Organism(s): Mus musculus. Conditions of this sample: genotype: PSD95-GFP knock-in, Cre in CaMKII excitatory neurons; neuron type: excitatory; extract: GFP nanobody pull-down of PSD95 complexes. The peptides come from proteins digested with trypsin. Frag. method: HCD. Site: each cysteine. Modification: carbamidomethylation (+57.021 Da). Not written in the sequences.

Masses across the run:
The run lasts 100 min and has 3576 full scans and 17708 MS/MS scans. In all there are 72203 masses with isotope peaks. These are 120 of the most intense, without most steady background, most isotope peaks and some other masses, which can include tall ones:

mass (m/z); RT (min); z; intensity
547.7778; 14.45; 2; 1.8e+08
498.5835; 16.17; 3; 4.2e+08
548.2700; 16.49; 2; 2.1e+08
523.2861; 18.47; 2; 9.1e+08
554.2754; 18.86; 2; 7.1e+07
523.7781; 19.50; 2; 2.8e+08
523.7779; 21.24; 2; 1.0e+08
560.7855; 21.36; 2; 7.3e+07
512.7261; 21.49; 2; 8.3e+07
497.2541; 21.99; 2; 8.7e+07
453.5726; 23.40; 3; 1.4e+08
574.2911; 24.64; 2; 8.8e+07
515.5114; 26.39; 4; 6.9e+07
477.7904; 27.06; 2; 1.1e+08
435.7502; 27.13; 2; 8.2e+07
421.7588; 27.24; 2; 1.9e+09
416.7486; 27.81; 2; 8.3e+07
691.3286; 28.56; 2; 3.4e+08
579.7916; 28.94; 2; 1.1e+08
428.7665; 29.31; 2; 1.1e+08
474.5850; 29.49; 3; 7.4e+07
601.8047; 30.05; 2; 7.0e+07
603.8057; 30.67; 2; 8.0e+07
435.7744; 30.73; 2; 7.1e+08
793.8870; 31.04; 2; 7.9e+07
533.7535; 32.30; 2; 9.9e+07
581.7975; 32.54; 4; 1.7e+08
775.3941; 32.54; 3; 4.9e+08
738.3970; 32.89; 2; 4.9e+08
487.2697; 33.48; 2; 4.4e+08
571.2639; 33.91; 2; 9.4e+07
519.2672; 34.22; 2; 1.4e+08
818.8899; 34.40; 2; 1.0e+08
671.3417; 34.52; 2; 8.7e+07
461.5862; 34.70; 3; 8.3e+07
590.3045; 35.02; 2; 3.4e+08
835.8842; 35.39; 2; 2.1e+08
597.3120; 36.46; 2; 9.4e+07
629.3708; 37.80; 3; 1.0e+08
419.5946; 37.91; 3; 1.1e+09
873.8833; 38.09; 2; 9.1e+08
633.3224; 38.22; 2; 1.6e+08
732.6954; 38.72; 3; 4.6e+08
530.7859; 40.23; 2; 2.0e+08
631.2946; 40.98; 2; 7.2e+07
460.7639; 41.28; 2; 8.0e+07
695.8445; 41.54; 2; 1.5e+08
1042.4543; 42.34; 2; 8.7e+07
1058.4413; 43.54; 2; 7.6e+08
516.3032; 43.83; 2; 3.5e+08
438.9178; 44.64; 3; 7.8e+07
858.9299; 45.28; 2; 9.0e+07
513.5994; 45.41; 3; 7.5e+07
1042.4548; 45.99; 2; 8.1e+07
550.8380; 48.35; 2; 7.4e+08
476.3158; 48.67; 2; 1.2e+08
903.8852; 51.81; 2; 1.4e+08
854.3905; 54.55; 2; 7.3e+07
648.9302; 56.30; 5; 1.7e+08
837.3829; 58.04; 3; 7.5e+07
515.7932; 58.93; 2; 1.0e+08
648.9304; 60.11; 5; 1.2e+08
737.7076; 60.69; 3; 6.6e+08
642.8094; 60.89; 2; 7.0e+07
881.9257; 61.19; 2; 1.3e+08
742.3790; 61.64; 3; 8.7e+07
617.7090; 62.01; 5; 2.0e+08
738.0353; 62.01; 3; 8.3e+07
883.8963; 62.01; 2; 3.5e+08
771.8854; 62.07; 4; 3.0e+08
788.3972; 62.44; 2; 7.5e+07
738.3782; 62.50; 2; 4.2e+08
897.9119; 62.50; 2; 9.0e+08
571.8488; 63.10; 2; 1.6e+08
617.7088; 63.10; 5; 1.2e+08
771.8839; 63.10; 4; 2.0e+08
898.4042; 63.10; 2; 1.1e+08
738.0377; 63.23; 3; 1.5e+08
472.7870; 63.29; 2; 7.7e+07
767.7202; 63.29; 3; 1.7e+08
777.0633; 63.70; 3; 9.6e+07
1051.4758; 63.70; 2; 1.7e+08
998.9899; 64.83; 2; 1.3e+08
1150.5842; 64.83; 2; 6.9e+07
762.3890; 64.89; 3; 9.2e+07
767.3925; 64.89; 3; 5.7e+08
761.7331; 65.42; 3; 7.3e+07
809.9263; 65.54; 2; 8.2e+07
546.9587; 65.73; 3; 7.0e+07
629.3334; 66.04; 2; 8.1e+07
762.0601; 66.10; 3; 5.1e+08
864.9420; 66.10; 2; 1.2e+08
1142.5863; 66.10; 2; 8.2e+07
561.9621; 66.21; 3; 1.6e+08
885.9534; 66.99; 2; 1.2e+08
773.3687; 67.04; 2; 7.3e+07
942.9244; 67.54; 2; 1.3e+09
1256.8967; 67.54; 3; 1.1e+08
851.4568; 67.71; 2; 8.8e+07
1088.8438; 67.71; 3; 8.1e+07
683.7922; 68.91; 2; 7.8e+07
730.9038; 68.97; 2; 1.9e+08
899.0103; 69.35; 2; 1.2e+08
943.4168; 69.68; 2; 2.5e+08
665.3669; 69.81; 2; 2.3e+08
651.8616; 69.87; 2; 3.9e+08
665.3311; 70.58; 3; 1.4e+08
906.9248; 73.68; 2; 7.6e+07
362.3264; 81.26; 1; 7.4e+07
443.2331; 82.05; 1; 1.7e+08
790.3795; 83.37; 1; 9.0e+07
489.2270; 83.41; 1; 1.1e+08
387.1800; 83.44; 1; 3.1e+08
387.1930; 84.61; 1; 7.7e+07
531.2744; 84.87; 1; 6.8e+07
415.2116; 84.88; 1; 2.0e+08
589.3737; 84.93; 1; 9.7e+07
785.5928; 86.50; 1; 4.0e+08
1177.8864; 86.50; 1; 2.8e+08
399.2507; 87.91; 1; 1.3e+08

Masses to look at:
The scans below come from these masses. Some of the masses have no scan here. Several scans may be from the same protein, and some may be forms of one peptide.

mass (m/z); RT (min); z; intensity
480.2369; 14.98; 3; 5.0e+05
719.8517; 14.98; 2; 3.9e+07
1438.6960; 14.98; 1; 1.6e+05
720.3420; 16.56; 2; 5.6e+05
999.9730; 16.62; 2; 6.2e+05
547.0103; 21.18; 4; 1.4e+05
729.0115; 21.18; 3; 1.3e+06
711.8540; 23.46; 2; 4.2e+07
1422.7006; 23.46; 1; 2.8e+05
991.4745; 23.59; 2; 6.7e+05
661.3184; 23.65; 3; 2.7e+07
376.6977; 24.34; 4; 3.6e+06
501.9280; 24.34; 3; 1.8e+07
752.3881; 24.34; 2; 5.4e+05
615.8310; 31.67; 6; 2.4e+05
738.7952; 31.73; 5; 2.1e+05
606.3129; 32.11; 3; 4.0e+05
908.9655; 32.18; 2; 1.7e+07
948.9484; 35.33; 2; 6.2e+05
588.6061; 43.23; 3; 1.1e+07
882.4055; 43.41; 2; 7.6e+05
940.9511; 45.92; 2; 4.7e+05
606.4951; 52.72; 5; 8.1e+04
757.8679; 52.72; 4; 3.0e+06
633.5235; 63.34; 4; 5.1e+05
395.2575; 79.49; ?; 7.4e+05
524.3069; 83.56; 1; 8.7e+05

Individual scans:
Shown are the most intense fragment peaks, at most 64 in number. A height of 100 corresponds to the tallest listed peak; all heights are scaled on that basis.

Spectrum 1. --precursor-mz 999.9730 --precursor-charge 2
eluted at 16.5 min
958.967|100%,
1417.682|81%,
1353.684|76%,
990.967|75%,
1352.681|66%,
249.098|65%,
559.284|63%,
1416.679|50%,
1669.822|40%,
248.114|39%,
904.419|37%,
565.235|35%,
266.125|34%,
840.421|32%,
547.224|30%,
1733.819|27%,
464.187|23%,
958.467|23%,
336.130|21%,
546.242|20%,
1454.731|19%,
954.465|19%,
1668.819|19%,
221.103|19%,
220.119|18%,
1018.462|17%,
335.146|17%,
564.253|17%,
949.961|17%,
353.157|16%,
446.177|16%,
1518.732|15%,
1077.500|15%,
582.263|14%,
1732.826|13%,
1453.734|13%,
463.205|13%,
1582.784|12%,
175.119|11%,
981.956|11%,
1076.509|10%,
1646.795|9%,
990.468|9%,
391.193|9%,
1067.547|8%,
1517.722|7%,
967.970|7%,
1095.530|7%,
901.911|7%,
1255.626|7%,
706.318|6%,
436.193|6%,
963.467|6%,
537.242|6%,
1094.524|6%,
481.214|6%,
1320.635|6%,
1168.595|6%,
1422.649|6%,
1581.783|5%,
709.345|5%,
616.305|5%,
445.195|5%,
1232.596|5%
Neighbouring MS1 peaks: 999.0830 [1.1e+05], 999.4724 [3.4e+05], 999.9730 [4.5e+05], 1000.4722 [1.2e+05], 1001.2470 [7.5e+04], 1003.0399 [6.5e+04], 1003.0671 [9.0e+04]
Assignment: QHSQTPSTLNPTM[Oxidation]PASER via the M+1 peak
Confidence in the match: 99%
Next best: none
Matched peaks: {"175.119": "y(1)", "248.114": "b(2)-H2O", "249.098": "b(2)-NH3", "266.125": "b(2)", "335.146": "b(3)-H2O", "336.130": "b(3)-NH3", "353.157": "b(3)", "391.193": "y(3)", "463.205": "b(4)-H2O", "464.187": "b(4)-NH3", "481.214": "b(4)", "559.284": "y(5)", "564.253": "b(5)-H2O", "565.235": "b(5)-NH3", "582.263": "b(5)", "706.318": "y(6)", "840.421": "y(8)-CH4SO", "904.419": "y(8)", "954.465": "y(9)-CH4SO", "990.468": "p-H2O^2", "990.967": "p-H2O^2 M+1", "1018.462": "y(9)", "1067.547": "y(10)-CH4SO", "1076.509": "b(10)-H2O", "1077.500": "b(10)-NH3", "1094.524": "b(10)", "1095.530": "b(10) M+1", "1168.595": "y(11)-CH4SO", "1232.596": "y(11)", "1255.626": "y(12)-CH4SO", "1352.681": "y(13)-CH4SO", "1353.684": "y(13)-CH4SO M+1", "1416.679": "y(13)", "1417.682": "y(13) M+1", "1453.734": "y(14)-CH4SO", "1454.731": "y(14)-CH4SO M+1", "1517.722": "y(14)", "1518.732": "y(14) M+1", "1581.783": "y(15)-CH4SO", "1582.784": "y(15)-CH4SO M+1", "1668.819": "y(16)-CH4SO", "1669.822": "y(16)-CH4SO M+1", "1732.826": "y(16)", "1733.819": "y(16) M+1"}

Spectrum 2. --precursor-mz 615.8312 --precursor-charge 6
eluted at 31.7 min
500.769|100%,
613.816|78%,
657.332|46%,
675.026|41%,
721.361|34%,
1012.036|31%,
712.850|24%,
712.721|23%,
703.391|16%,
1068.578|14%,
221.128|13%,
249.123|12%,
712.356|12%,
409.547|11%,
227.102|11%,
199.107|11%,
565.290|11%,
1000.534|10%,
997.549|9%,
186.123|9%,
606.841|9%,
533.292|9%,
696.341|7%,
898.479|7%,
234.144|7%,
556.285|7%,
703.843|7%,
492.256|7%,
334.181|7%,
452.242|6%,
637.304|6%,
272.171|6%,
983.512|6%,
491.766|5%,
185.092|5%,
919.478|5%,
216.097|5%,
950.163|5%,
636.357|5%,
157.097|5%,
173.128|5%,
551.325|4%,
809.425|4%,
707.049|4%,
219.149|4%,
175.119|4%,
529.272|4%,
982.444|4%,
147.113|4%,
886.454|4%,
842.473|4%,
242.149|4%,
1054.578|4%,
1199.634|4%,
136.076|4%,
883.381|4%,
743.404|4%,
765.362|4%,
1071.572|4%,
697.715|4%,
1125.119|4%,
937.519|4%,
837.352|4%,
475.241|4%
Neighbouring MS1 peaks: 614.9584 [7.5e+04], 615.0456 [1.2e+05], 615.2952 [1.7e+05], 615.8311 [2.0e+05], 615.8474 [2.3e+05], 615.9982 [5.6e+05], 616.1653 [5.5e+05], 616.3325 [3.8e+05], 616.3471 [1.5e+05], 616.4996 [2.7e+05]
Assignment: GKSQQLTVSAAQKPRPSSGNLLQSPEPSYGPARPR
Confidence in the match: 99%
Next best: none
Matched peaks: {"136.076": "Y immonium", "157.097": "int(PS-CO)", "175.119": "y(1)", "185.092": "int(PS)", "186.123": "b(2)", "199.107": "int(PE-CO)", "216.097": "int(SQ)", "227.102": "int(PE)", "242.149": "int(QL)", "272.171": "y(2)", "334.181": "y(9)^3", "409.547": "y(11)^3", "452.242": "y(8)^2", "491.766": "b(10)-H2O^2", "492.256": "b(10)-NH3^2", "500.769": "b(10)^2", "529.272": "b(5)", "556.285": "y(10)-H2O^2", "565.290": "y(10)^2", "613.816": "y(11)^2", "636.357": "y(6)-NH3", "657.332": "y(12)^2", "675.026": "b(20)^3", "712.356": "y(13)-H2O^2", "712.721": "b(21)^3", "712.850": "y(13)-NH3^2", "721.361": "y(13)^2", "743.404": "b(7)", "842.473": "b(8)", "886.454": "y(8)-NH3", "950.163": "y(27)^3", "983.512": "b(10)-NH3", "1000.534": "b(10)", "1012.036": "b(20)^2", "1068.578": "b(21)^2", "1071.572": "b(11)", "1125.119": "b(22)^2", "1199.634": "b(12)"}

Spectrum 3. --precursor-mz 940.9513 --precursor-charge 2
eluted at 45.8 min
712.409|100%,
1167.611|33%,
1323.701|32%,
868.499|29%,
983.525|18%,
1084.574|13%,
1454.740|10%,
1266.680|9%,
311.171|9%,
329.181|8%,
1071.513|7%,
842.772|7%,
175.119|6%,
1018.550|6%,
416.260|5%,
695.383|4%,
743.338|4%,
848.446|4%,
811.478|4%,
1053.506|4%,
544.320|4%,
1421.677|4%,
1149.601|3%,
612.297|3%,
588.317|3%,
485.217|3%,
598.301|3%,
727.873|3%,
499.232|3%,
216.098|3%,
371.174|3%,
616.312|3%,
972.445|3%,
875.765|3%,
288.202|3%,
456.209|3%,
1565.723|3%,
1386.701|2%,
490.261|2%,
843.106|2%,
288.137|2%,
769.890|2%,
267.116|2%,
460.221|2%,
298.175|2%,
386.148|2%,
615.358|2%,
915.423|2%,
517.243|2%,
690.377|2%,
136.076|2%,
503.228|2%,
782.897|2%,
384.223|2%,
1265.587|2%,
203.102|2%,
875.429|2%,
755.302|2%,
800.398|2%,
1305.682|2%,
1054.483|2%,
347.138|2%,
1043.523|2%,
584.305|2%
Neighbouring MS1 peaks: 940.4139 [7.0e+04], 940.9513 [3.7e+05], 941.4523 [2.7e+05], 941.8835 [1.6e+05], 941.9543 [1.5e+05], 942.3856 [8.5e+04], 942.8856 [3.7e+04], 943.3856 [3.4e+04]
Assignment: LSQMGVT[Phospho]TDGVPAQQLR
Confidence in the match: 98%
Next best: none
Matched peaks: {"175.119": "y(1)", "216.098": "int(SQ)", "288.137": "int(MGV)", "288.202": "y(2)", "311.171": "b(3)-H2O", "329.181": "b(3)", "347.138": "int(SQM)", "416.260": "y(3)", "460.221": "b(4)", "499.232": "b(5)-H2O", "517.243": "b(5)", "544.320": "y(4)", "584.305": "y(11)-H3PO4^2", "588.317": "a(6)", "598.301": "b(6)-H2O", "615.358": "y(5)", "616.312": "b(6)", "695.383": "y(6)-NH3", "712.409": "y(6)", "727.873": "y(14)-H3PO4^2", "800.398": "b(8)-H3PO4", "811.478": "y(7)", "868.499": "y(8)", "915.423": "b(9)-H3PO4", "972.445": "b(10)-H3PO4", "983.525": "y(9)", "1071.513": "b(11)-H3PO4", "1084.574": "y(10)", "1167.611": "y(11)-H3PO4", "1265.587": "y(11)", "1266.680": "y(12)-H3PO4", "1323.701": "y(13)-H3PO4", "1421.677": "y(13)", "1454.740": "y(14)-H3PO4"}

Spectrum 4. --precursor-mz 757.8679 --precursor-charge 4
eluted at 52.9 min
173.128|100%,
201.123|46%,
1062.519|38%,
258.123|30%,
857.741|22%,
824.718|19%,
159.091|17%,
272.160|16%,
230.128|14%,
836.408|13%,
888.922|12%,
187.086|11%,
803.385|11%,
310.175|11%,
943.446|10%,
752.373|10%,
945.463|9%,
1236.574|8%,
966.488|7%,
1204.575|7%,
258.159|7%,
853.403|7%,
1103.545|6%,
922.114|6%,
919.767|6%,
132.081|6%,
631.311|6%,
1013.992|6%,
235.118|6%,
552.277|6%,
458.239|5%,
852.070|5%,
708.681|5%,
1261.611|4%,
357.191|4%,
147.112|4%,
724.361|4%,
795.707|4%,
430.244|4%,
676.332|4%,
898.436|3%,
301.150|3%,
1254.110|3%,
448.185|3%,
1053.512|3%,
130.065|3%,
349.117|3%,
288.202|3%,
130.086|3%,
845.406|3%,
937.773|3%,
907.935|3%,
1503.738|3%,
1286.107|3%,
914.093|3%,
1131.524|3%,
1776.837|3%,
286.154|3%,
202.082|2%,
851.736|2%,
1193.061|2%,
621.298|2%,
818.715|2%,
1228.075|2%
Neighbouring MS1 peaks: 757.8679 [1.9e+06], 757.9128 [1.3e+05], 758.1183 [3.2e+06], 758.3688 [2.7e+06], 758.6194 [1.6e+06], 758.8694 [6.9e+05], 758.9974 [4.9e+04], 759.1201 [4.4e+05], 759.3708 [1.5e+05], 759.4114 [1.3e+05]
Assignment: TVAWVSNM[Oxidation]PHLSADIESAHIEREEYK
Confidence in the match: 99%
Next best: none
Matched peaks: {"130.086": "y(1)-NH3", "147.112": "y(1)", "159.091": "W immonium", "173.128": "a(2)", "201.123": "b(2)", "202.082": "int(SN)", "230.128": "int(AW-CO)", "235.118": "int(PH)", "258.123": "int(AW)", "258.159": "int(WV-CO)", "272.160": "b(3)", "286.154": "int(WV)", "301.150": "int(VSN)", "310.175": "y(2)", "349.117": "int(SNM[Oxidation])", "357.191": "int(VAW)", "430.244": "a(4)", "448.185": "int(VSNM[Oxidation])", "458.239": "b(4)", "552.277": "y(8)^2", "621.298": "int(PHLSAD)", "631.311": "y(10)^2", "676.332": "y(17)^3", "708.681": "y(18)^3", "724.361": "y(5)", "752.373": "y(12)^2", "795.707": "y(20)^3", "824.718": "y(21)^3", "836.408": "y(14)-H2O^2", "845.406": "y(14)^2", "853.403": "y(6)", "857.741": "y(22)^3", "888.922": "y(15)^2", "919.767": "y(23)^3", "943.446": "y(24)^3", "945.463": "y(16)^2", "966.488": "y(7)", "1013.992": "y(17)^2", "1053.512": "y(18)-H2O^2", "1062.519": "y(18)^2", "1103.545": "y(8)", "1193.061": "y(20)^2", "1204.575": "y(21)-CH4SO^2", "1236.574": "y(21)^2", "1254.110": "y(22)-CH4SO^2", "1261.611": "y(10)", "1286.107": "y(22)^2", "1503.738": "y(12)", "1776.837": "y(15)"}

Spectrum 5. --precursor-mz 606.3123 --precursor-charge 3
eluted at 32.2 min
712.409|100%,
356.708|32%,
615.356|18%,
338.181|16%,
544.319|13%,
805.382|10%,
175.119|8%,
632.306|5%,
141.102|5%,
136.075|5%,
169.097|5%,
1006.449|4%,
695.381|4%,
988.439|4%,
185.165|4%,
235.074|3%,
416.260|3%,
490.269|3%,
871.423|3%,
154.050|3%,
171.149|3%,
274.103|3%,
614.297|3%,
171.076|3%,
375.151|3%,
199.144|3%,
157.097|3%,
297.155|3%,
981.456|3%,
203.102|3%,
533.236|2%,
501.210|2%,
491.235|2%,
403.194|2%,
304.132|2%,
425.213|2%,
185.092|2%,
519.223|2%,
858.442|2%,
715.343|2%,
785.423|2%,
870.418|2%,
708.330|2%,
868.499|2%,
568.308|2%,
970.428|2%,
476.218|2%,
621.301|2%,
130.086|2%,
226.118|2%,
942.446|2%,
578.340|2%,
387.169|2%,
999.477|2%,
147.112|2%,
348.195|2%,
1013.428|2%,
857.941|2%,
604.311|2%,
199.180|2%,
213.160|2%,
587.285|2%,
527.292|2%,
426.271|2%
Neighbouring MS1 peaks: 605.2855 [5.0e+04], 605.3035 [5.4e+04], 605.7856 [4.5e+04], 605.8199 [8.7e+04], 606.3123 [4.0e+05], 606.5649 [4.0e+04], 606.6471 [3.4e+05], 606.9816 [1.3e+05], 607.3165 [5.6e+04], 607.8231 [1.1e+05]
Compared with scan 3, this peptide measures about 63.97 Da lighter. Shared peaks include scan 3's y(1), y(3), y(4), y(5), y(6) and y(8).
Assignment: LSQM[Oxidation]GVTTDGVPAQQLR
Confidence in the match: 99%
Next best: none
Matched peaks: {"141.102": "int(PA-CO)", "157.097": "int(GV)", "169.097": "int(PA)", "175.119": "y(1)", "185.092": "int(TT-H2O)", "203.102": "int(TT)", "274.103": "int(TDG)", "297.155": "int(PAQ)", "304.132": "int(M[Oxidation]GV)", "348.195": "y(6)-NH3^2", "356.708": "y(6)^2", "375.151": "int(TTDG)", "416.260": "y(3)", "425.213": "int(PAQQ)", "476.218": "b(4)", "527.292": "y(4)-NH3", "533.236": "b(5)", "544.319": "y(4)", "568.308": "b(6)-CH4SO", "604.311": "a(6)", "614.297": "b(6)-H2O", "615.356": "y(5)", "632.306": "b(6)", "695.381": "y(6)-NH3", "712.409": "y(6)", "715.343": "b(7)-H2O", "868.499": "y(8)", "942.446": "b(10)-CH4SO", "988.439": "b(10)-H2O", "1006.449": "b(10)"}

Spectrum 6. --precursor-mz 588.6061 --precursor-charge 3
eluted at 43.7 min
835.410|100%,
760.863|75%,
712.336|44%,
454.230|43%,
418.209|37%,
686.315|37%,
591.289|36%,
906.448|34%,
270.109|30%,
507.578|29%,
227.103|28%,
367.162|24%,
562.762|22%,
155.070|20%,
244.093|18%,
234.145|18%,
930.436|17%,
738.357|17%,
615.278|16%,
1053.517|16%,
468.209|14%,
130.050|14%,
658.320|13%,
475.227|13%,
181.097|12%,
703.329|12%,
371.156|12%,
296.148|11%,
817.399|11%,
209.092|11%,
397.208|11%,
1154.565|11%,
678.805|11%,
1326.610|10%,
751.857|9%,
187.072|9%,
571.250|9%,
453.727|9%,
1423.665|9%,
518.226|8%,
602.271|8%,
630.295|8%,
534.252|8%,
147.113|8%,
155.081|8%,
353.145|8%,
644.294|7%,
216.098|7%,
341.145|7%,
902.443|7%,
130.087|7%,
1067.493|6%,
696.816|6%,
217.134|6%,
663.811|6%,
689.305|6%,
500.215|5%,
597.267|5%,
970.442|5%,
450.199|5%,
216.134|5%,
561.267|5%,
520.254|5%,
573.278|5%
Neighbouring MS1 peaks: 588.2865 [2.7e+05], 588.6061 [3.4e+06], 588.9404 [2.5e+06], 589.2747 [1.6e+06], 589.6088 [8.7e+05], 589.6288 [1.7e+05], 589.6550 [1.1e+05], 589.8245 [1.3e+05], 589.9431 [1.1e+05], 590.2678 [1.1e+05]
Assignment: GGEPPGDTFAPFHGYSK
Confidence in the match: 99%
Next best: none
Matched peaks: {"130.087": "y(1)-NH3", "147.113": "y(1)", "155.081": "int(PG)", "187.072": "int(GE)", "209.092": "int(EP-H2O)", "216.098": "a(3)", "216.134": "y(2)-H2O", "227.103": "int(EP)", "234.145": "y(2)", "244.093": "b(3)", "270.109": "int(PGD)", "296.148": "y(5)^2", "341.145": "b(4)", "367.162": "int(PPGD)", "371.156": "int(PGDT)", "397.208": "y(3)", "418.209": "y(7)^2", "453.727": "y(8)^2", "454.230": "y(4)", "468.209": "int(PPGDT)", "507.578": "y(14)^3", "518.226": "int(PGDTF)", "573.278": "y(5)-H2O", "591.289": "y(5)", "602.271": "int(PFHGY)", "615.278": "int(PPGDTF)", "663.811": "y(12)^2", "689.305": "int(PFHGYS)", "703.329": "y(13)-H2O^2", "712.336": "y(13)^2", "738.357": "y(6)", "751.857": "y(14)-H2O^2", "760.863": "y(14)^2", "817.399": "y(7)-H2O", "835.410": "y(7)", "906.448": "y(8)", "1053.517": "y(9)", "1154.565": "y(10)", "1326.610": "y(12)", "1423.665": "y(13)"}

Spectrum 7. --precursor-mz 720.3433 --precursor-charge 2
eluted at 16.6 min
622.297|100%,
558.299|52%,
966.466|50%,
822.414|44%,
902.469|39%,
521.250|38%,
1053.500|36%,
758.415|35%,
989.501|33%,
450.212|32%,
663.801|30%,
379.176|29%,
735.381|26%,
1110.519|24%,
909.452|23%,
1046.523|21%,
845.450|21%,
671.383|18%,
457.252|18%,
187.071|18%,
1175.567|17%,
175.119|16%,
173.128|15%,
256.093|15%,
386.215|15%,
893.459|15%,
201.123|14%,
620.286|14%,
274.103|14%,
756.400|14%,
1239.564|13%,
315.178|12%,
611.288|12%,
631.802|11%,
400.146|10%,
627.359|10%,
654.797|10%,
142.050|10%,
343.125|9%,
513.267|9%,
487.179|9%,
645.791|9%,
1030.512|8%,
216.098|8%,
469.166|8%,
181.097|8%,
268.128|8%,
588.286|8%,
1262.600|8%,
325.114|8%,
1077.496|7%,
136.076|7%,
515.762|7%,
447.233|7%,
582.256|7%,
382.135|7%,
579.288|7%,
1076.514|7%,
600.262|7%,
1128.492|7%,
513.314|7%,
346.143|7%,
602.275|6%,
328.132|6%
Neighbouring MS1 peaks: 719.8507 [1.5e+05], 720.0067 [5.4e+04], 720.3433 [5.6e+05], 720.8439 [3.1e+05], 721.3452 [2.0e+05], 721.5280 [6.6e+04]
Assignment: LSQ[Deamidated]GSGSSITAAGM[Oxidation]R
Confidence in the match: 99%
Next best: none
Matched peaks: {"173.128": "a(2)", "175.119": "y(1)", "187.071": "int(Q[Deamidated]G)", "201.123": "b(2)", "256.093": "int(SQ[Deamidated]G-H2O)", "274.103": "int(SQ[Deamidated]G)", "315.178": "y(3)-CH4SO", "379.176": "y(3)", "386.215": "y(4)-CH4SO", "450.212": "y(4)", "457.252": "y(5)-CH4SO", "521.250": "y(5)", "558.299": "y(6)-CH4SO", "588.286": "y(13)-CH4SO^2", "600.262": "b(7)-H2O", "620.286": "y(13)^2", "622.297": "y(6)", "631.802": "y(14)-CH4SO^2", "654.797": "y(14)-H2O^2", "663.801": "y(14)^2", "671.383": "y(7)-CH4SO", "735.381": "y(7)", "758.415": "y(8)-CH4SO", "822.414": "y(8)", "845.450": "y(9)-CH4SO", "902.469": "y(10)-CH4SO", "909.452": "y(9)", "966.466": "y(10)", "989.501": "y(11)-CH4SO", "1046.523": "y(12)-CH4SO", "1053.500": "y(11)", "1110.519": "y(12)", "1175.567": "y(13)-CH4SO", "1239.564": "y(13)", "1262.600": "y(14)-CH4SO"}

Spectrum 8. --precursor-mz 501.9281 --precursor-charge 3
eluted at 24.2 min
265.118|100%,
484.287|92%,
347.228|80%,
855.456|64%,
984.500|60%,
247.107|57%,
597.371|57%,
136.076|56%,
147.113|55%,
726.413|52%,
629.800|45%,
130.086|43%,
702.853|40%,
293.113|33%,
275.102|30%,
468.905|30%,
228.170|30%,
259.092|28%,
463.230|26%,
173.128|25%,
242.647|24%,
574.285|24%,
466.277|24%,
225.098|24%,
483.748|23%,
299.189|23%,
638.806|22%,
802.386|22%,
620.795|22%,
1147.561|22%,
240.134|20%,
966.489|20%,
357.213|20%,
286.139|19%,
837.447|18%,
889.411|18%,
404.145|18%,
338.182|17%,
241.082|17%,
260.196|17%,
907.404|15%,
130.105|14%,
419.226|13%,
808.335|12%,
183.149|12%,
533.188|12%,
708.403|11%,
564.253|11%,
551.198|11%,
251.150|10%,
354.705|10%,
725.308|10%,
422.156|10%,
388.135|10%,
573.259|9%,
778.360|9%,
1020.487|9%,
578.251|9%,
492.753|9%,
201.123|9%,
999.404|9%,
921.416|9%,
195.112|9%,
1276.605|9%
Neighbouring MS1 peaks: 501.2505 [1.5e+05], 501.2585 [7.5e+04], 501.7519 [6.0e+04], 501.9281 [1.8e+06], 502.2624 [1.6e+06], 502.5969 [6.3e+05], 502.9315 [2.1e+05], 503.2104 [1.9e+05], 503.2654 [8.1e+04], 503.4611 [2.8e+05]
Assignment: VKEYEEEIHSLK
Confidence in the match: 99%
Next best: none
Matched peaks: {"130.086": "y(1)-NH3", "136.076": "Y immonium", "147.113": "y(1)", "173.128": "int(SL-CO)", "201.123": "int(SL)", "225.098": "int(HS)", "228.170": "b(2)", "241.082": "int(EE-H2O)", "242.647": "y(4)^2", "251.150": "int(IH)", "259.092": "int(EE)", "260.196": "y(2)", "265.118": "int(EY-CO)", "275.102": "int(EY-H2O)", "293.113": "int(EY)", "299.189": "y(5)^2", "338.182": "int(IHS)", "347.228": "y(3)", "354.705": "y(6)-H2O^2", "357.213": "b(3)", "388.135": "int(EEE)", "404.145": "int(EYE-H2O)", "419.226": "y(7)-H2O^2", "422.156": "int(EYE)", "466.277": "y(4)-H2O", "468.905": "y(11)^3", "483.748": "y(8)-H2O^2", "484.287": "y(4)", "492.753": "y(8)^2", "551.198": "int(EYEE)", "574.285": "y(9)^2", "597.371": "y(5)", "629.800": "y(10)-H2O^2", "638.806": "y(10)^2", "702.853": "y(11)^2", "708.403": "y(6)-H2O", "726.413": "y(6)", "778.360": "b(6)", "837.447": "y(7)-H2O", "855.456": "y(7)", "907.404": "b(7)", "966.489": "y(8)-H2O", "984.500": "y(8)", "1020.487": "b(8)", "1147.561": "y(9)", "1276.605": "y(10)"}

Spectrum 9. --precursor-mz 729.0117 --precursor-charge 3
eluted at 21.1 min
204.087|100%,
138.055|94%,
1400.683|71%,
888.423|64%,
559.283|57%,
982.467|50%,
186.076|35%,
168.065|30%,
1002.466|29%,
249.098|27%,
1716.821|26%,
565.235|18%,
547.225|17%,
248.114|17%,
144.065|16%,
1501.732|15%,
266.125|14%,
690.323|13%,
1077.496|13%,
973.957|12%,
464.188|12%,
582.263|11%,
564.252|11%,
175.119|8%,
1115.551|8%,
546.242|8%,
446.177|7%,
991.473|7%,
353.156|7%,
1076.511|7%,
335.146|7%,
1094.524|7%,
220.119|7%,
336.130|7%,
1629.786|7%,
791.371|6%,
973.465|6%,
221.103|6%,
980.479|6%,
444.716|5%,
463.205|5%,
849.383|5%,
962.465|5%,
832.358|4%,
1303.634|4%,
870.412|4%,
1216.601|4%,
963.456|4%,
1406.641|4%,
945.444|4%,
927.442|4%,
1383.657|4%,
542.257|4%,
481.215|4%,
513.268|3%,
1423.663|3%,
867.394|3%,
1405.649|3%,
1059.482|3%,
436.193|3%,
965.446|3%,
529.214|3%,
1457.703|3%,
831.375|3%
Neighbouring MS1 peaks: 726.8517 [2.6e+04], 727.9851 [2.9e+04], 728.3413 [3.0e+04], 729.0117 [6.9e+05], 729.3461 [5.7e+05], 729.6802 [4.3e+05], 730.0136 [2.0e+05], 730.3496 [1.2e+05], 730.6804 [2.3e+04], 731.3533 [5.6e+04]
Assignment: QHSQTPSTLNPTMPASER + O-linked sugar of composition HexNAc1 (+203.079 Da) (site open)
Confidence in the match: 90%
Next best: none
Matched peaks: {"138.055": "HexNAc fragment oxonium", "144.065": "HexNAc fragment oxonium", "168.065": "HexNAc-2H2O oxonium", "175.119": "y(1)", "186.076": "HexNAc-H2O oxonium", "204.087": "HexNAc oxonium", "248.114": "b(2)-H2O", "249.098": "b(2)-NH3", "266.125": "b(2)", "335.146": "b(3)-H2O", "336.130": "b(3)-NH3", "353.156": "b(3)", "444.716": "y(8)^2", "463.205": "b(4)-H2O", "464.188": "b(4)-NH3", "481.215": "b(4)", "513.268": "int(PSTLN)", "542.257": "y(5)-NH3", "559.283": "y(5)", "564.252": "b(5)-H2O", "565.235": "b(5)-NH3", "582.263": "b(5)", "690.323": "y(6)", "791.371": "y(7)", "831.375": "b(16)-NH3^2", "849.383": "b(8)-H2O", "867.394": "b(8)", "870.412": "y(8)-H2O", "888.423": "y(8)", "927.442": "y(17)^2", "962.465": "b(9)-H2O", "963.456": "b(9)-NH3", "980.479": "b(9)", "991.473": "Y0^2", "1002.466": "y(9)", "1076.511": "b(10)-H2O", "1077.496": "b(10)-NH3", "1094.524": "b(10)", "1115.551": "y(10)", "1216.601": "y(11)", "1303.634": "y(12)", "1383.657": "y(13)-NH3", "1400.683": "y(13)", "1405.649": "b(13)-H2O", "1406.641": "b(13)-NH3", "1423.663": "b(13)", "1501.732": "y(14)", "1629.786": "y(15)", "1716.821": "y(16)"}

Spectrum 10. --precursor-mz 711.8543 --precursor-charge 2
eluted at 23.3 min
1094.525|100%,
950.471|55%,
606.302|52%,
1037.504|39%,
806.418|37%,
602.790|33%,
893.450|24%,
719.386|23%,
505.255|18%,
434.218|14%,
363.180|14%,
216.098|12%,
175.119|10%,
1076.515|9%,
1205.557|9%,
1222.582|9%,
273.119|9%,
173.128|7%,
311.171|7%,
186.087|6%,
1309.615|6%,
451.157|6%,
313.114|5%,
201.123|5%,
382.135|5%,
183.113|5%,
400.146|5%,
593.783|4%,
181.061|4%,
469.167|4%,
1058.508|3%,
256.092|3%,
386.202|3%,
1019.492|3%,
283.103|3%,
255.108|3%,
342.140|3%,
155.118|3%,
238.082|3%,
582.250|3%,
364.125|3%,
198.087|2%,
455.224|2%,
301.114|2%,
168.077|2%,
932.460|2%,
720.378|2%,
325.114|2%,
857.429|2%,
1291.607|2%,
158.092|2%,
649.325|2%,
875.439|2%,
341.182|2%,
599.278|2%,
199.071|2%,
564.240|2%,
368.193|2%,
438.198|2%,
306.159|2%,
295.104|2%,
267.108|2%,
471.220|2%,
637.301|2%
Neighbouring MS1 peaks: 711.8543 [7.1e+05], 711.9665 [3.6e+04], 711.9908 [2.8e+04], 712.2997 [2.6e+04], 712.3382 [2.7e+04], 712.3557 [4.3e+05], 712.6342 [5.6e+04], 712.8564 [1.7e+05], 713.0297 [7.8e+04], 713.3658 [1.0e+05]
Against scan 7, this peptide measures about 16.98 Da lighter. Recurring here: that scan's b(2) and y(1). Moved by the same mass: that scan's y(13) to 1222.582.
Assignment: LSQGSGSSITAAGMR
Confidence in the match: 99%
Next best: none
Matched peaks: {"158.092": "y(1)-NH3", "173.128": "a(2)", "175.119": "y(1)", "183.113": "b(2)-H2O", "186.087": "int(QG)", "198.087": "int(SQ-H2O)", "201.123": "b(2)", "216.098": "int(SQ)", "255.108": "int(SQG-H2O)", "273.119": "int(SQG)", "306.159": "y(2)", "311.171": "b(3)-H2O", "363.180": "y(3)", "368.193": "b(4)-H2O", "386.202": "b(4)", "434.218": "y(4)", "455.224": "b(5)-H2O", "505.255": "y(5)", "599.278": "b(7)-H2O", "602.790": "y(13)-H2O^2", "606.302": "y(6)", "719.386": "y(7)", "806.418": "y(8)", "875.439": "y(9)-H2O", "893.450": "y(9)", "932.460": "y(10)-H2O", "950.471": "y(10)", "1019.492": "y(11)-H2O", "1037.504": "y(11)", "1076.515": "y(12)-H2O", "1094.525": "y(12)", "1205.557": "y(13)-NH3", "1222.582": "y(13)", "1291.607": "y(14)-H2O", "1309.615": "y(14)"}

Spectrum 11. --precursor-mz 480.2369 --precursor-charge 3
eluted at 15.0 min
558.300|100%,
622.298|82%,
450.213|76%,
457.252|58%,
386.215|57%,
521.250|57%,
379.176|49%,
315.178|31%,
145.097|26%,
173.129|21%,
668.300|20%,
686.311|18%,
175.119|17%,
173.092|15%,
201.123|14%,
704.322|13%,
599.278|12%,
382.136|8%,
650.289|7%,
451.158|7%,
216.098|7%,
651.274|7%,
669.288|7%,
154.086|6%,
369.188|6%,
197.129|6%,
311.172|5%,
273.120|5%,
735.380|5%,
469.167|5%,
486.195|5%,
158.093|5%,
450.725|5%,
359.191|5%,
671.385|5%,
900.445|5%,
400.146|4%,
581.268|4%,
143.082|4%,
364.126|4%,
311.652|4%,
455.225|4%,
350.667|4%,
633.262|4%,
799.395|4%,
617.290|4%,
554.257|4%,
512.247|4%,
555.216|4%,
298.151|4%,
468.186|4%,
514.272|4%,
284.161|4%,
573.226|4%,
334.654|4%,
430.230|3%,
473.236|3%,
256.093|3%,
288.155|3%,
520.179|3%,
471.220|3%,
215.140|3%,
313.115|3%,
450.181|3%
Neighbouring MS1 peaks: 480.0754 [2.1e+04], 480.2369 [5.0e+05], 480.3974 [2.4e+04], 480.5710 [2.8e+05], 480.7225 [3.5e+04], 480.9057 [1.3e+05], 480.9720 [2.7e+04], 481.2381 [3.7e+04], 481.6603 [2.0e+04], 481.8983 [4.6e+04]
Against scan 7, the neutral mass is about 0.98 Da lighter. The peaks in common include that scan's b(2), y(1), y(3), y(4), y(5), y(6) and y(7).
Assignment: LSQGSGSSITAAGM[Oxidation]R
Confidence in the match: 99%
Next best: none
Matched peaks: {"143.082": "int(AA)", "145.097": "int(TA-CO)", "158.093": "y(1)-NH3", "173.092": "int(TA)", "173.129": "a(2)", "175.119": "y(1)", "197.129": "int(IT-H2O)", "201.123": "b(2)", "215.140": "int(IT)", "216.098": "int(SQ)", "273.120": "int(SQG)", "288.155": "int(SSI)", "311.172": "b(3)-H2O", "311.652": "y(6)^2", "315.178": "y(3)-CH4SO", "359.191": "y(7)-H2O^2", "379.176": "y(3)", "386.215": "y(4)-CH4SO", "450.213": "y(4)", "455.225": "y(9)^2", "457.252": "y(5)-CH4SO", "473.236": "b(5)", "512.247": "b(6)-H2O", "521.250": "y(5)", "558.300": "y(6)-CH4SO", "599.278": "b(7)-H2O", "617.290": "b(7)", "622.298": "y(6)", "671.385": "y(7)-CH4SO", "686.311": "b(8)-H2O", "704.322": "b(8)", "735.380": "y(7)", "799.395": "b(9)-H2O", "900.445": "b(10)-H2O"}

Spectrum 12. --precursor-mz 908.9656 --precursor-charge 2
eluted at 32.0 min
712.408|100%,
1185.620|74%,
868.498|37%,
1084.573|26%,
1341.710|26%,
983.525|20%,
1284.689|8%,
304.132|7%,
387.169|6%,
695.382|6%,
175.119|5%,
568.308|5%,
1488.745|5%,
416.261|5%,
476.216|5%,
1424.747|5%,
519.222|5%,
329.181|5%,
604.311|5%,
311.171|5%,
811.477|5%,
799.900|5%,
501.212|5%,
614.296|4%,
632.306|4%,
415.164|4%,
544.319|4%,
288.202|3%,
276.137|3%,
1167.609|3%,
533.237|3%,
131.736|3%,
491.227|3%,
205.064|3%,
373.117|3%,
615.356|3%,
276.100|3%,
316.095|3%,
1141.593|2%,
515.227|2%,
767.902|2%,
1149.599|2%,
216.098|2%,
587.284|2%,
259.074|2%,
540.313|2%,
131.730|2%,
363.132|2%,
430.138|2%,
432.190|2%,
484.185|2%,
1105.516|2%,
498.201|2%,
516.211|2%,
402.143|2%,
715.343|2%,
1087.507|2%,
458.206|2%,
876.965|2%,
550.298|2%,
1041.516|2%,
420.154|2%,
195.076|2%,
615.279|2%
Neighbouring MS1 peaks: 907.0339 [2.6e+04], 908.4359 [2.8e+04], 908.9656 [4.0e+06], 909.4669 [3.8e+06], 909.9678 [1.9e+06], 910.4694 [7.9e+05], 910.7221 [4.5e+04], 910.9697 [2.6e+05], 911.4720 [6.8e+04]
The same neutral mass as scan 5, at another charge and at about the same time. The peaks in common include scan 5's b(5), b(6), y(1), y(3), y(4), y(5), y(6) and y(8).
Assignment: LSQM[Oxidation]GVTTDGVPAQQLR
Confidence in the match: 99%
Next best: none
Matched peaks: {"175.119": "y(1)", "205.064": "int(M[Oxidation]G)", "216.098": "int(SQ)", "276.100": "int(QM[Oxidation])", "288.202": "y(2)", "304.132": "int(M[Oxidation]GV)", "311.171": "b(3)-H2O", "329.181": "b(3)", "363.132": "int(SQM[Oxidation])", "416.261": "y(3)", "420.154": "int(SQM[Oxidation]G)", "432.190": "int(QM[Oxidation]GV)", "458.206": "b(4)-H2O", "476.216": "b(4)", "515.227": "b(5)-H2O", "516.211": "b(5)-NH3", "533.237": "b(5)", "544.319": "y(4)", "568.308": "b(6)-CH4SO", "604.311": "a(6)", "614.296": "b(6)-H2O", "615.279": "b(6)-NH3", "615.356": "y(5)", "632.306": "b(6)", "695.382": "y(6)-NH3", "712.408": "y(6)", "715.343": "b(7)-H2O", "799.900": "y(15)-H2O^2", "811.477": "y(7)", "868.498": "y(8)", "876.965": "p-CH4SO^2", "983.525": "y(9)", "1041.516": "b(11)-CH4SO", "1084.573": "y(10)", "1087.507": "b(11)-H2O", "1105.516": "b(11)", "1167.609": "y(11)-H2O", "1185.620": "y(11)", "1284.689": "y(12)", "1341.710": "y(13)", "1424.747": "y(14)-CH4SO", "1488.745": "y(14)"}

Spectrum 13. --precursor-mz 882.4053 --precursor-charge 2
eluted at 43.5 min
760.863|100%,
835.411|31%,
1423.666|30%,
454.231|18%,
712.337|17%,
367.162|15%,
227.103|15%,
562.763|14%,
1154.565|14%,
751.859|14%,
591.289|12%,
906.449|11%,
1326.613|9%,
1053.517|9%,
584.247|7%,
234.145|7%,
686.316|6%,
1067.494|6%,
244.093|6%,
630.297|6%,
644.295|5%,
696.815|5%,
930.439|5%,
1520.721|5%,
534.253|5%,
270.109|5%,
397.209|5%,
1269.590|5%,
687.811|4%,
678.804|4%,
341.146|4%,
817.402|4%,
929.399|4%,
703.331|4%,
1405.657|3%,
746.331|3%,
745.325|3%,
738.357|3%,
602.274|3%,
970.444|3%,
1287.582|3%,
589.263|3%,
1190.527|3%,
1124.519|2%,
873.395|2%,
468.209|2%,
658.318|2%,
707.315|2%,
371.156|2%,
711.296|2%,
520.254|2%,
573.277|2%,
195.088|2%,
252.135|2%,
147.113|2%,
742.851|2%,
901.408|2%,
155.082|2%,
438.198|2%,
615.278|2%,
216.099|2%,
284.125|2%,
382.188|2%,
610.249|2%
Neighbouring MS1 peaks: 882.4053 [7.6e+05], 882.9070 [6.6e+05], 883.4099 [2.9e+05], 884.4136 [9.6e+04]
The same neutral mass as scan 6, in a different charge state and at about the same time. The peaks in common include scan 6's y(7), y(8), y(9), y(10), y(12), y(13), y(13)^2 and y(14)^2.
Assignment: GGEPPGDTFAPFHGYSK
Confidence in the match: 99%
Next best: none
Matched peaks: {"147.113": "y(1)", "155.082": "int(PG)", "195.088": "int(HG)", "216.099": "a(3)", "227.103": "int(EP)", "234.145": "y(2)", "244.093": "b(3)", "252.135": "int(PPG)", "270.109": "int(PGD)", "284.125": "int(GEP)", "341.146": "b(4)", "367.162": "int(PPGD)", "371.156": "int(PGDT)", "382.188": "int(PFH)", "397.209": "y(3)", "438.198": "b(5)", "454.231": "y(4)", "468.209": "int(PPGDT)", "573.277": "y(5)-H2O", "589.263": "int(PGDTFA)", "591.289": "y(5)", "602.274": "int(PFHGY)", "610.249": "b(7)", "615.278": "int(PPGDTF)", "703.331": "y(13)-H2O^2", "711.296": "b(8)", "712.337": "y(13)^2", "738.357": "y(6)", "751.859": "y(14)-H2O^2", "760.863": "y(14)^2", "817.402": "y(7)-H2O", "835.411": "y(7)", "873.395": "p-H2O^2", "901.408": "a(10)", "906.449": "y(8)", "929.399": "b(10)", "1053.517": "y(9)", "1154.565": "y(10)", "1269.590": "y(11)", "1326.613": "y(12)", "1405.657": "y(13)-H2O", "1423.666": "y(13)", "1520.721": "y(14)"}

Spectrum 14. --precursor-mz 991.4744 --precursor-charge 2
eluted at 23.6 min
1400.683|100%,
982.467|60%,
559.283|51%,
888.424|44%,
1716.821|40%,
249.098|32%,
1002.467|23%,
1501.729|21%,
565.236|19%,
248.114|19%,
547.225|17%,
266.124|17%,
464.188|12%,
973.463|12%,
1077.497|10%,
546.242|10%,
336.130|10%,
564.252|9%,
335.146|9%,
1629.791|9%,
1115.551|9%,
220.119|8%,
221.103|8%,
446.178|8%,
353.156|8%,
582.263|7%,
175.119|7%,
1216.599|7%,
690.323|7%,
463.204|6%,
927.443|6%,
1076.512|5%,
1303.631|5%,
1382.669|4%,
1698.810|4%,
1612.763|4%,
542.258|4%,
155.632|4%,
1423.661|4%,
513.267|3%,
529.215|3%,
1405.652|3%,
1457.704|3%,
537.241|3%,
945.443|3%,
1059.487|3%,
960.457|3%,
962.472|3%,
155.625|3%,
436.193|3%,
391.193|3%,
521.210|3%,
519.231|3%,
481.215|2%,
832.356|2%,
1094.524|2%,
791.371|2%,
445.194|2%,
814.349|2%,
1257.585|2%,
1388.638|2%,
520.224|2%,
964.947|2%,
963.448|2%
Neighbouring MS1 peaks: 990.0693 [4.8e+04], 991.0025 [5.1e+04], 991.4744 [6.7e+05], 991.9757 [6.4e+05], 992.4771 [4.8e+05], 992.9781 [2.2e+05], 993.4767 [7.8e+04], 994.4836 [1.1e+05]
Assignment: QHSQTPSTLNPTMPASER
Confidence in the match: 99%
Next best: none
Matched peaks: {"175.119": "y(1)", "248.114": "b(2)-H2O", "249.098": "b(2)-NH3", "266.124": "b(2)", "335.146": "b(3)-H2O", "336.130": "b(3)-NH3", "353.156": "b(3)", "391.193": "y(3)", "463.204": "b(4)-H2O", "464.188": "b(4)-NH3", "481.215": "b(4)", "513.267": "int(PSTLN)", "542.258": "y(5)-NH3", "559.283": "y(5)", "564.252": "b(5)-H2O", "565.236": "b(5)-NH3", "582.263": "b(5)", "690.323": "y(6)", "791.371": "y(7)", "888.424": "y(8)", "927.443": "y(17)^2", "962.472": "b(9)-H2O", "963.448": "b(9)-NH3", "982.467": "p-H2O^2", "1002.467": "y(9)", "1076.512": "b(10)-H2O", "1077.497": "b(10)-NH3", "1094.524": "b(10)", "1115.551": "y(10)", "1216.599": "y(11)", "1303.631": "y(12)", "1382.669": "y(13)-H2O", "1400.683": "y(13)", "1405.652": "b(13)-H2O", "1423.661": "b(13)", "1501.729": "y(14)", "1612.763": "y(15)-NH3", "1629.791": "y(15)", "1698.810": "y(16)-H2O", "1716.821": "y(16)"}

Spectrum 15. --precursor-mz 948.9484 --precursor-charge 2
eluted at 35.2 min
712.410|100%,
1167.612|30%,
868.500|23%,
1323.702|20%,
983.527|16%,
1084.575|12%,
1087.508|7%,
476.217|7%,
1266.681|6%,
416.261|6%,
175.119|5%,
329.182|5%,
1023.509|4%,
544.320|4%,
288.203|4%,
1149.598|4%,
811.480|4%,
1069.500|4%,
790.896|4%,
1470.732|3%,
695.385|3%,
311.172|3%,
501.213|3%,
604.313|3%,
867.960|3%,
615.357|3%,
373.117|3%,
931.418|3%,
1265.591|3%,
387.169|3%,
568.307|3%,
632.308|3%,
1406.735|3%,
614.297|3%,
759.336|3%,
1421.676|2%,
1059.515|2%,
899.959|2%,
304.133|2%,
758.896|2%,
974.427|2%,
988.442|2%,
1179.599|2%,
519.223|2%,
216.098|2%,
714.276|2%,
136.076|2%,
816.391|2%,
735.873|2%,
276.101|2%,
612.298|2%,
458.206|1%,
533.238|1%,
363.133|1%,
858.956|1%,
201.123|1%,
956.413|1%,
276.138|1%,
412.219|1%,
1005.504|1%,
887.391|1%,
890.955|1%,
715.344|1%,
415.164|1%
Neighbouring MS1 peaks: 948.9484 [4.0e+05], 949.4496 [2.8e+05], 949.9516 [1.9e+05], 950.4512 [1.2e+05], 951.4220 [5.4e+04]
Compared with scan 3, the neutral mass is about 15.99 Da heavier. Recurring here: scan 3's y(5), y(6), y(7), y(8), y(9), y(10), y(11) and y(13). Shifted by that mass: scan 3's b(4) to 476.217, b(5) to 533.238, b(6) to 632.308.
Assignment: LSQM[Oxidation]GVT[Phospho]TDGVPAQQLR
Confidence in the match: 98%
Next best: none
Matched peaks: {"175.119": "y(1)", "201.123": "b(2)", "216.098": "int(SQ)", "276.101": "int(QM[Oxidation])", "288.203": "y(2)", "304.133": "int(M[Oxidation]GV)", "311.172": "b(3)-H2O", "329.182": "b(3)", "363.133": "int(SQM[Oxidation])", "412.219": "b(4)-CH4SO", "416.261": "y(3)", "458.206": "b(4)-H2O", "476.217": "b(4)", "533.238": "b(5)", "544.320": "y(4)", "568.307": "b(6)-CH4SO", "604.313": "a(6)", "614.297": "b(6)-H2O", "615.357": "y(5)", "632.308": "b(6)", "695.385": "y(6)-NH3", "712.410": "y(6)", "715.344": "b(7)-H3PO4", "735.873": "y(14)-H3PO4^2", "811.480": "y(7)", "816.391": "b(8)-H3PO4", "868.500": "y(8)", "899.959": "p-H3PO4^2", "931.418": "b(9)-H3PO4", "983.527": "y(9)", "988.442": "b(10)-H3PO4", "1084.575": "y(10)", "1087.508": "b(11)-H3PO4", "1167.612": "y(11)-H3PO4", "1265.591": "y(11)", "1266.681": "y(12)-H3PO4", "1323.702": "y(13)-H3PO4", "1421.676": "y(13)", "1470.732": "y(14)-H3PO4"}

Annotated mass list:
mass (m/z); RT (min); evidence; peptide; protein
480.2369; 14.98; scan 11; LSQGSGSSITAAGM[Oxidation]R; Syngap1
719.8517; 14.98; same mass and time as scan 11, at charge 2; LSQGSGSSITAAGM[Oxidation]R; Syngap1
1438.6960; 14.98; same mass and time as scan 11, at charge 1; LSQGSGSSITAAGM[Oxidation]R; Syngap1
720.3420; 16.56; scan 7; LSQ[Deamidated]GSGSSITAAGM[Oxidation]R; Syngap1
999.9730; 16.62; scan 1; QHSQTPSTLNPTM[Oxidation]PASER via the M+1 peak; Syngap1
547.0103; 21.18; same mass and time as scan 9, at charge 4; QHSQTPSTLNPTMPASER and O-linked sugar of composition HexNAc1 (+203.079 Da), position not fixed by the fragments; Syngap1
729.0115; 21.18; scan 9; QHSQTPSTLNPTMPASER + O-linked sugar of composition HexNAc1 (+203.079 Da) (site open); Syngap1
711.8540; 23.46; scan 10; LSQGSGSSITAAGMR; Syngap1
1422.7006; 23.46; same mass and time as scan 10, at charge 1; LSQGSGSSITAAGMR; Syngap1
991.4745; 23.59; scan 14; QHSQTPSTLNPTMPASER; Syngap1
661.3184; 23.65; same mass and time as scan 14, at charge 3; QHSQTPSTLNPTMPASER; Syngap1
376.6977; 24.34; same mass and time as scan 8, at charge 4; VKEYEEEIHSLK; Syngap1
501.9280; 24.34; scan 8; VKEYEEEIHSLK; Syngap1
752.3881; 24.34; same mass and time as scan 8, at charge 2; VKEYEEEIHSLK; Syngap1
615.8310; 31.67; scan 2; GKSQQLTVSAAQKPRPSSGNLLQSPEPSYGPARPR; Syngap1
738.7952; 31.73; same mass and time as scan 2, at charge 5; GKSQQLTVSAAQKPRPSSGNLLQSPEPSYGPARPR; Syngap1
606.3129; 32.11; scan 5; LSQM[Oxidation]GVTTDGVPAQQLR; Syngap1
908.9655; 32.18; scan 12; LSQM[Oxidation]GVTTDGVPAQQLR; Syngap1
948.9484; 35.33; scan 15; LSQM[Oxidation]GVT[Phospho]TDGVPAQQLR; Syngap1
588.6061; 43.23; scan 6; GGEPPGDTFAPFHGYSK; Syngap1
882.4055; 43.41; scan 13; GGEPPGDTFAPFHGYSK; Syngap1
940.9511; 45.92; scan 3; LSQMGVT[Phospho]TDGVPAQQLR; Syngap1
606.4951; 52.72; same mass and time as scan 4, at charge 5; TVAWVSNM[Oxidation]PHLSADIESAHIEREEYK; Syngap1
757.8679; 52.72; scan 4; TVAWVSNM[Oxidation]PHLSADIESAHIEREEYK; Syngap1
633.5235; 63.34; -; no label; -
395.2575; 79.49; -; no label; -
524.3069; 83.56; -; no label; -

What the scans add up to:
- Scans 1, 2, 3, 4, 5, 6, 7, 8, 9, 10, 11, 12, 13, 14 and 15: 7 peptides of Ras/Rap GTPase-activating protein SynGAP (Syngap1, F6SEU4). These scans cover residues 891-922, 968-984, 1068-1102, 1133-1176 and 1192-1203 of its 1340 residues.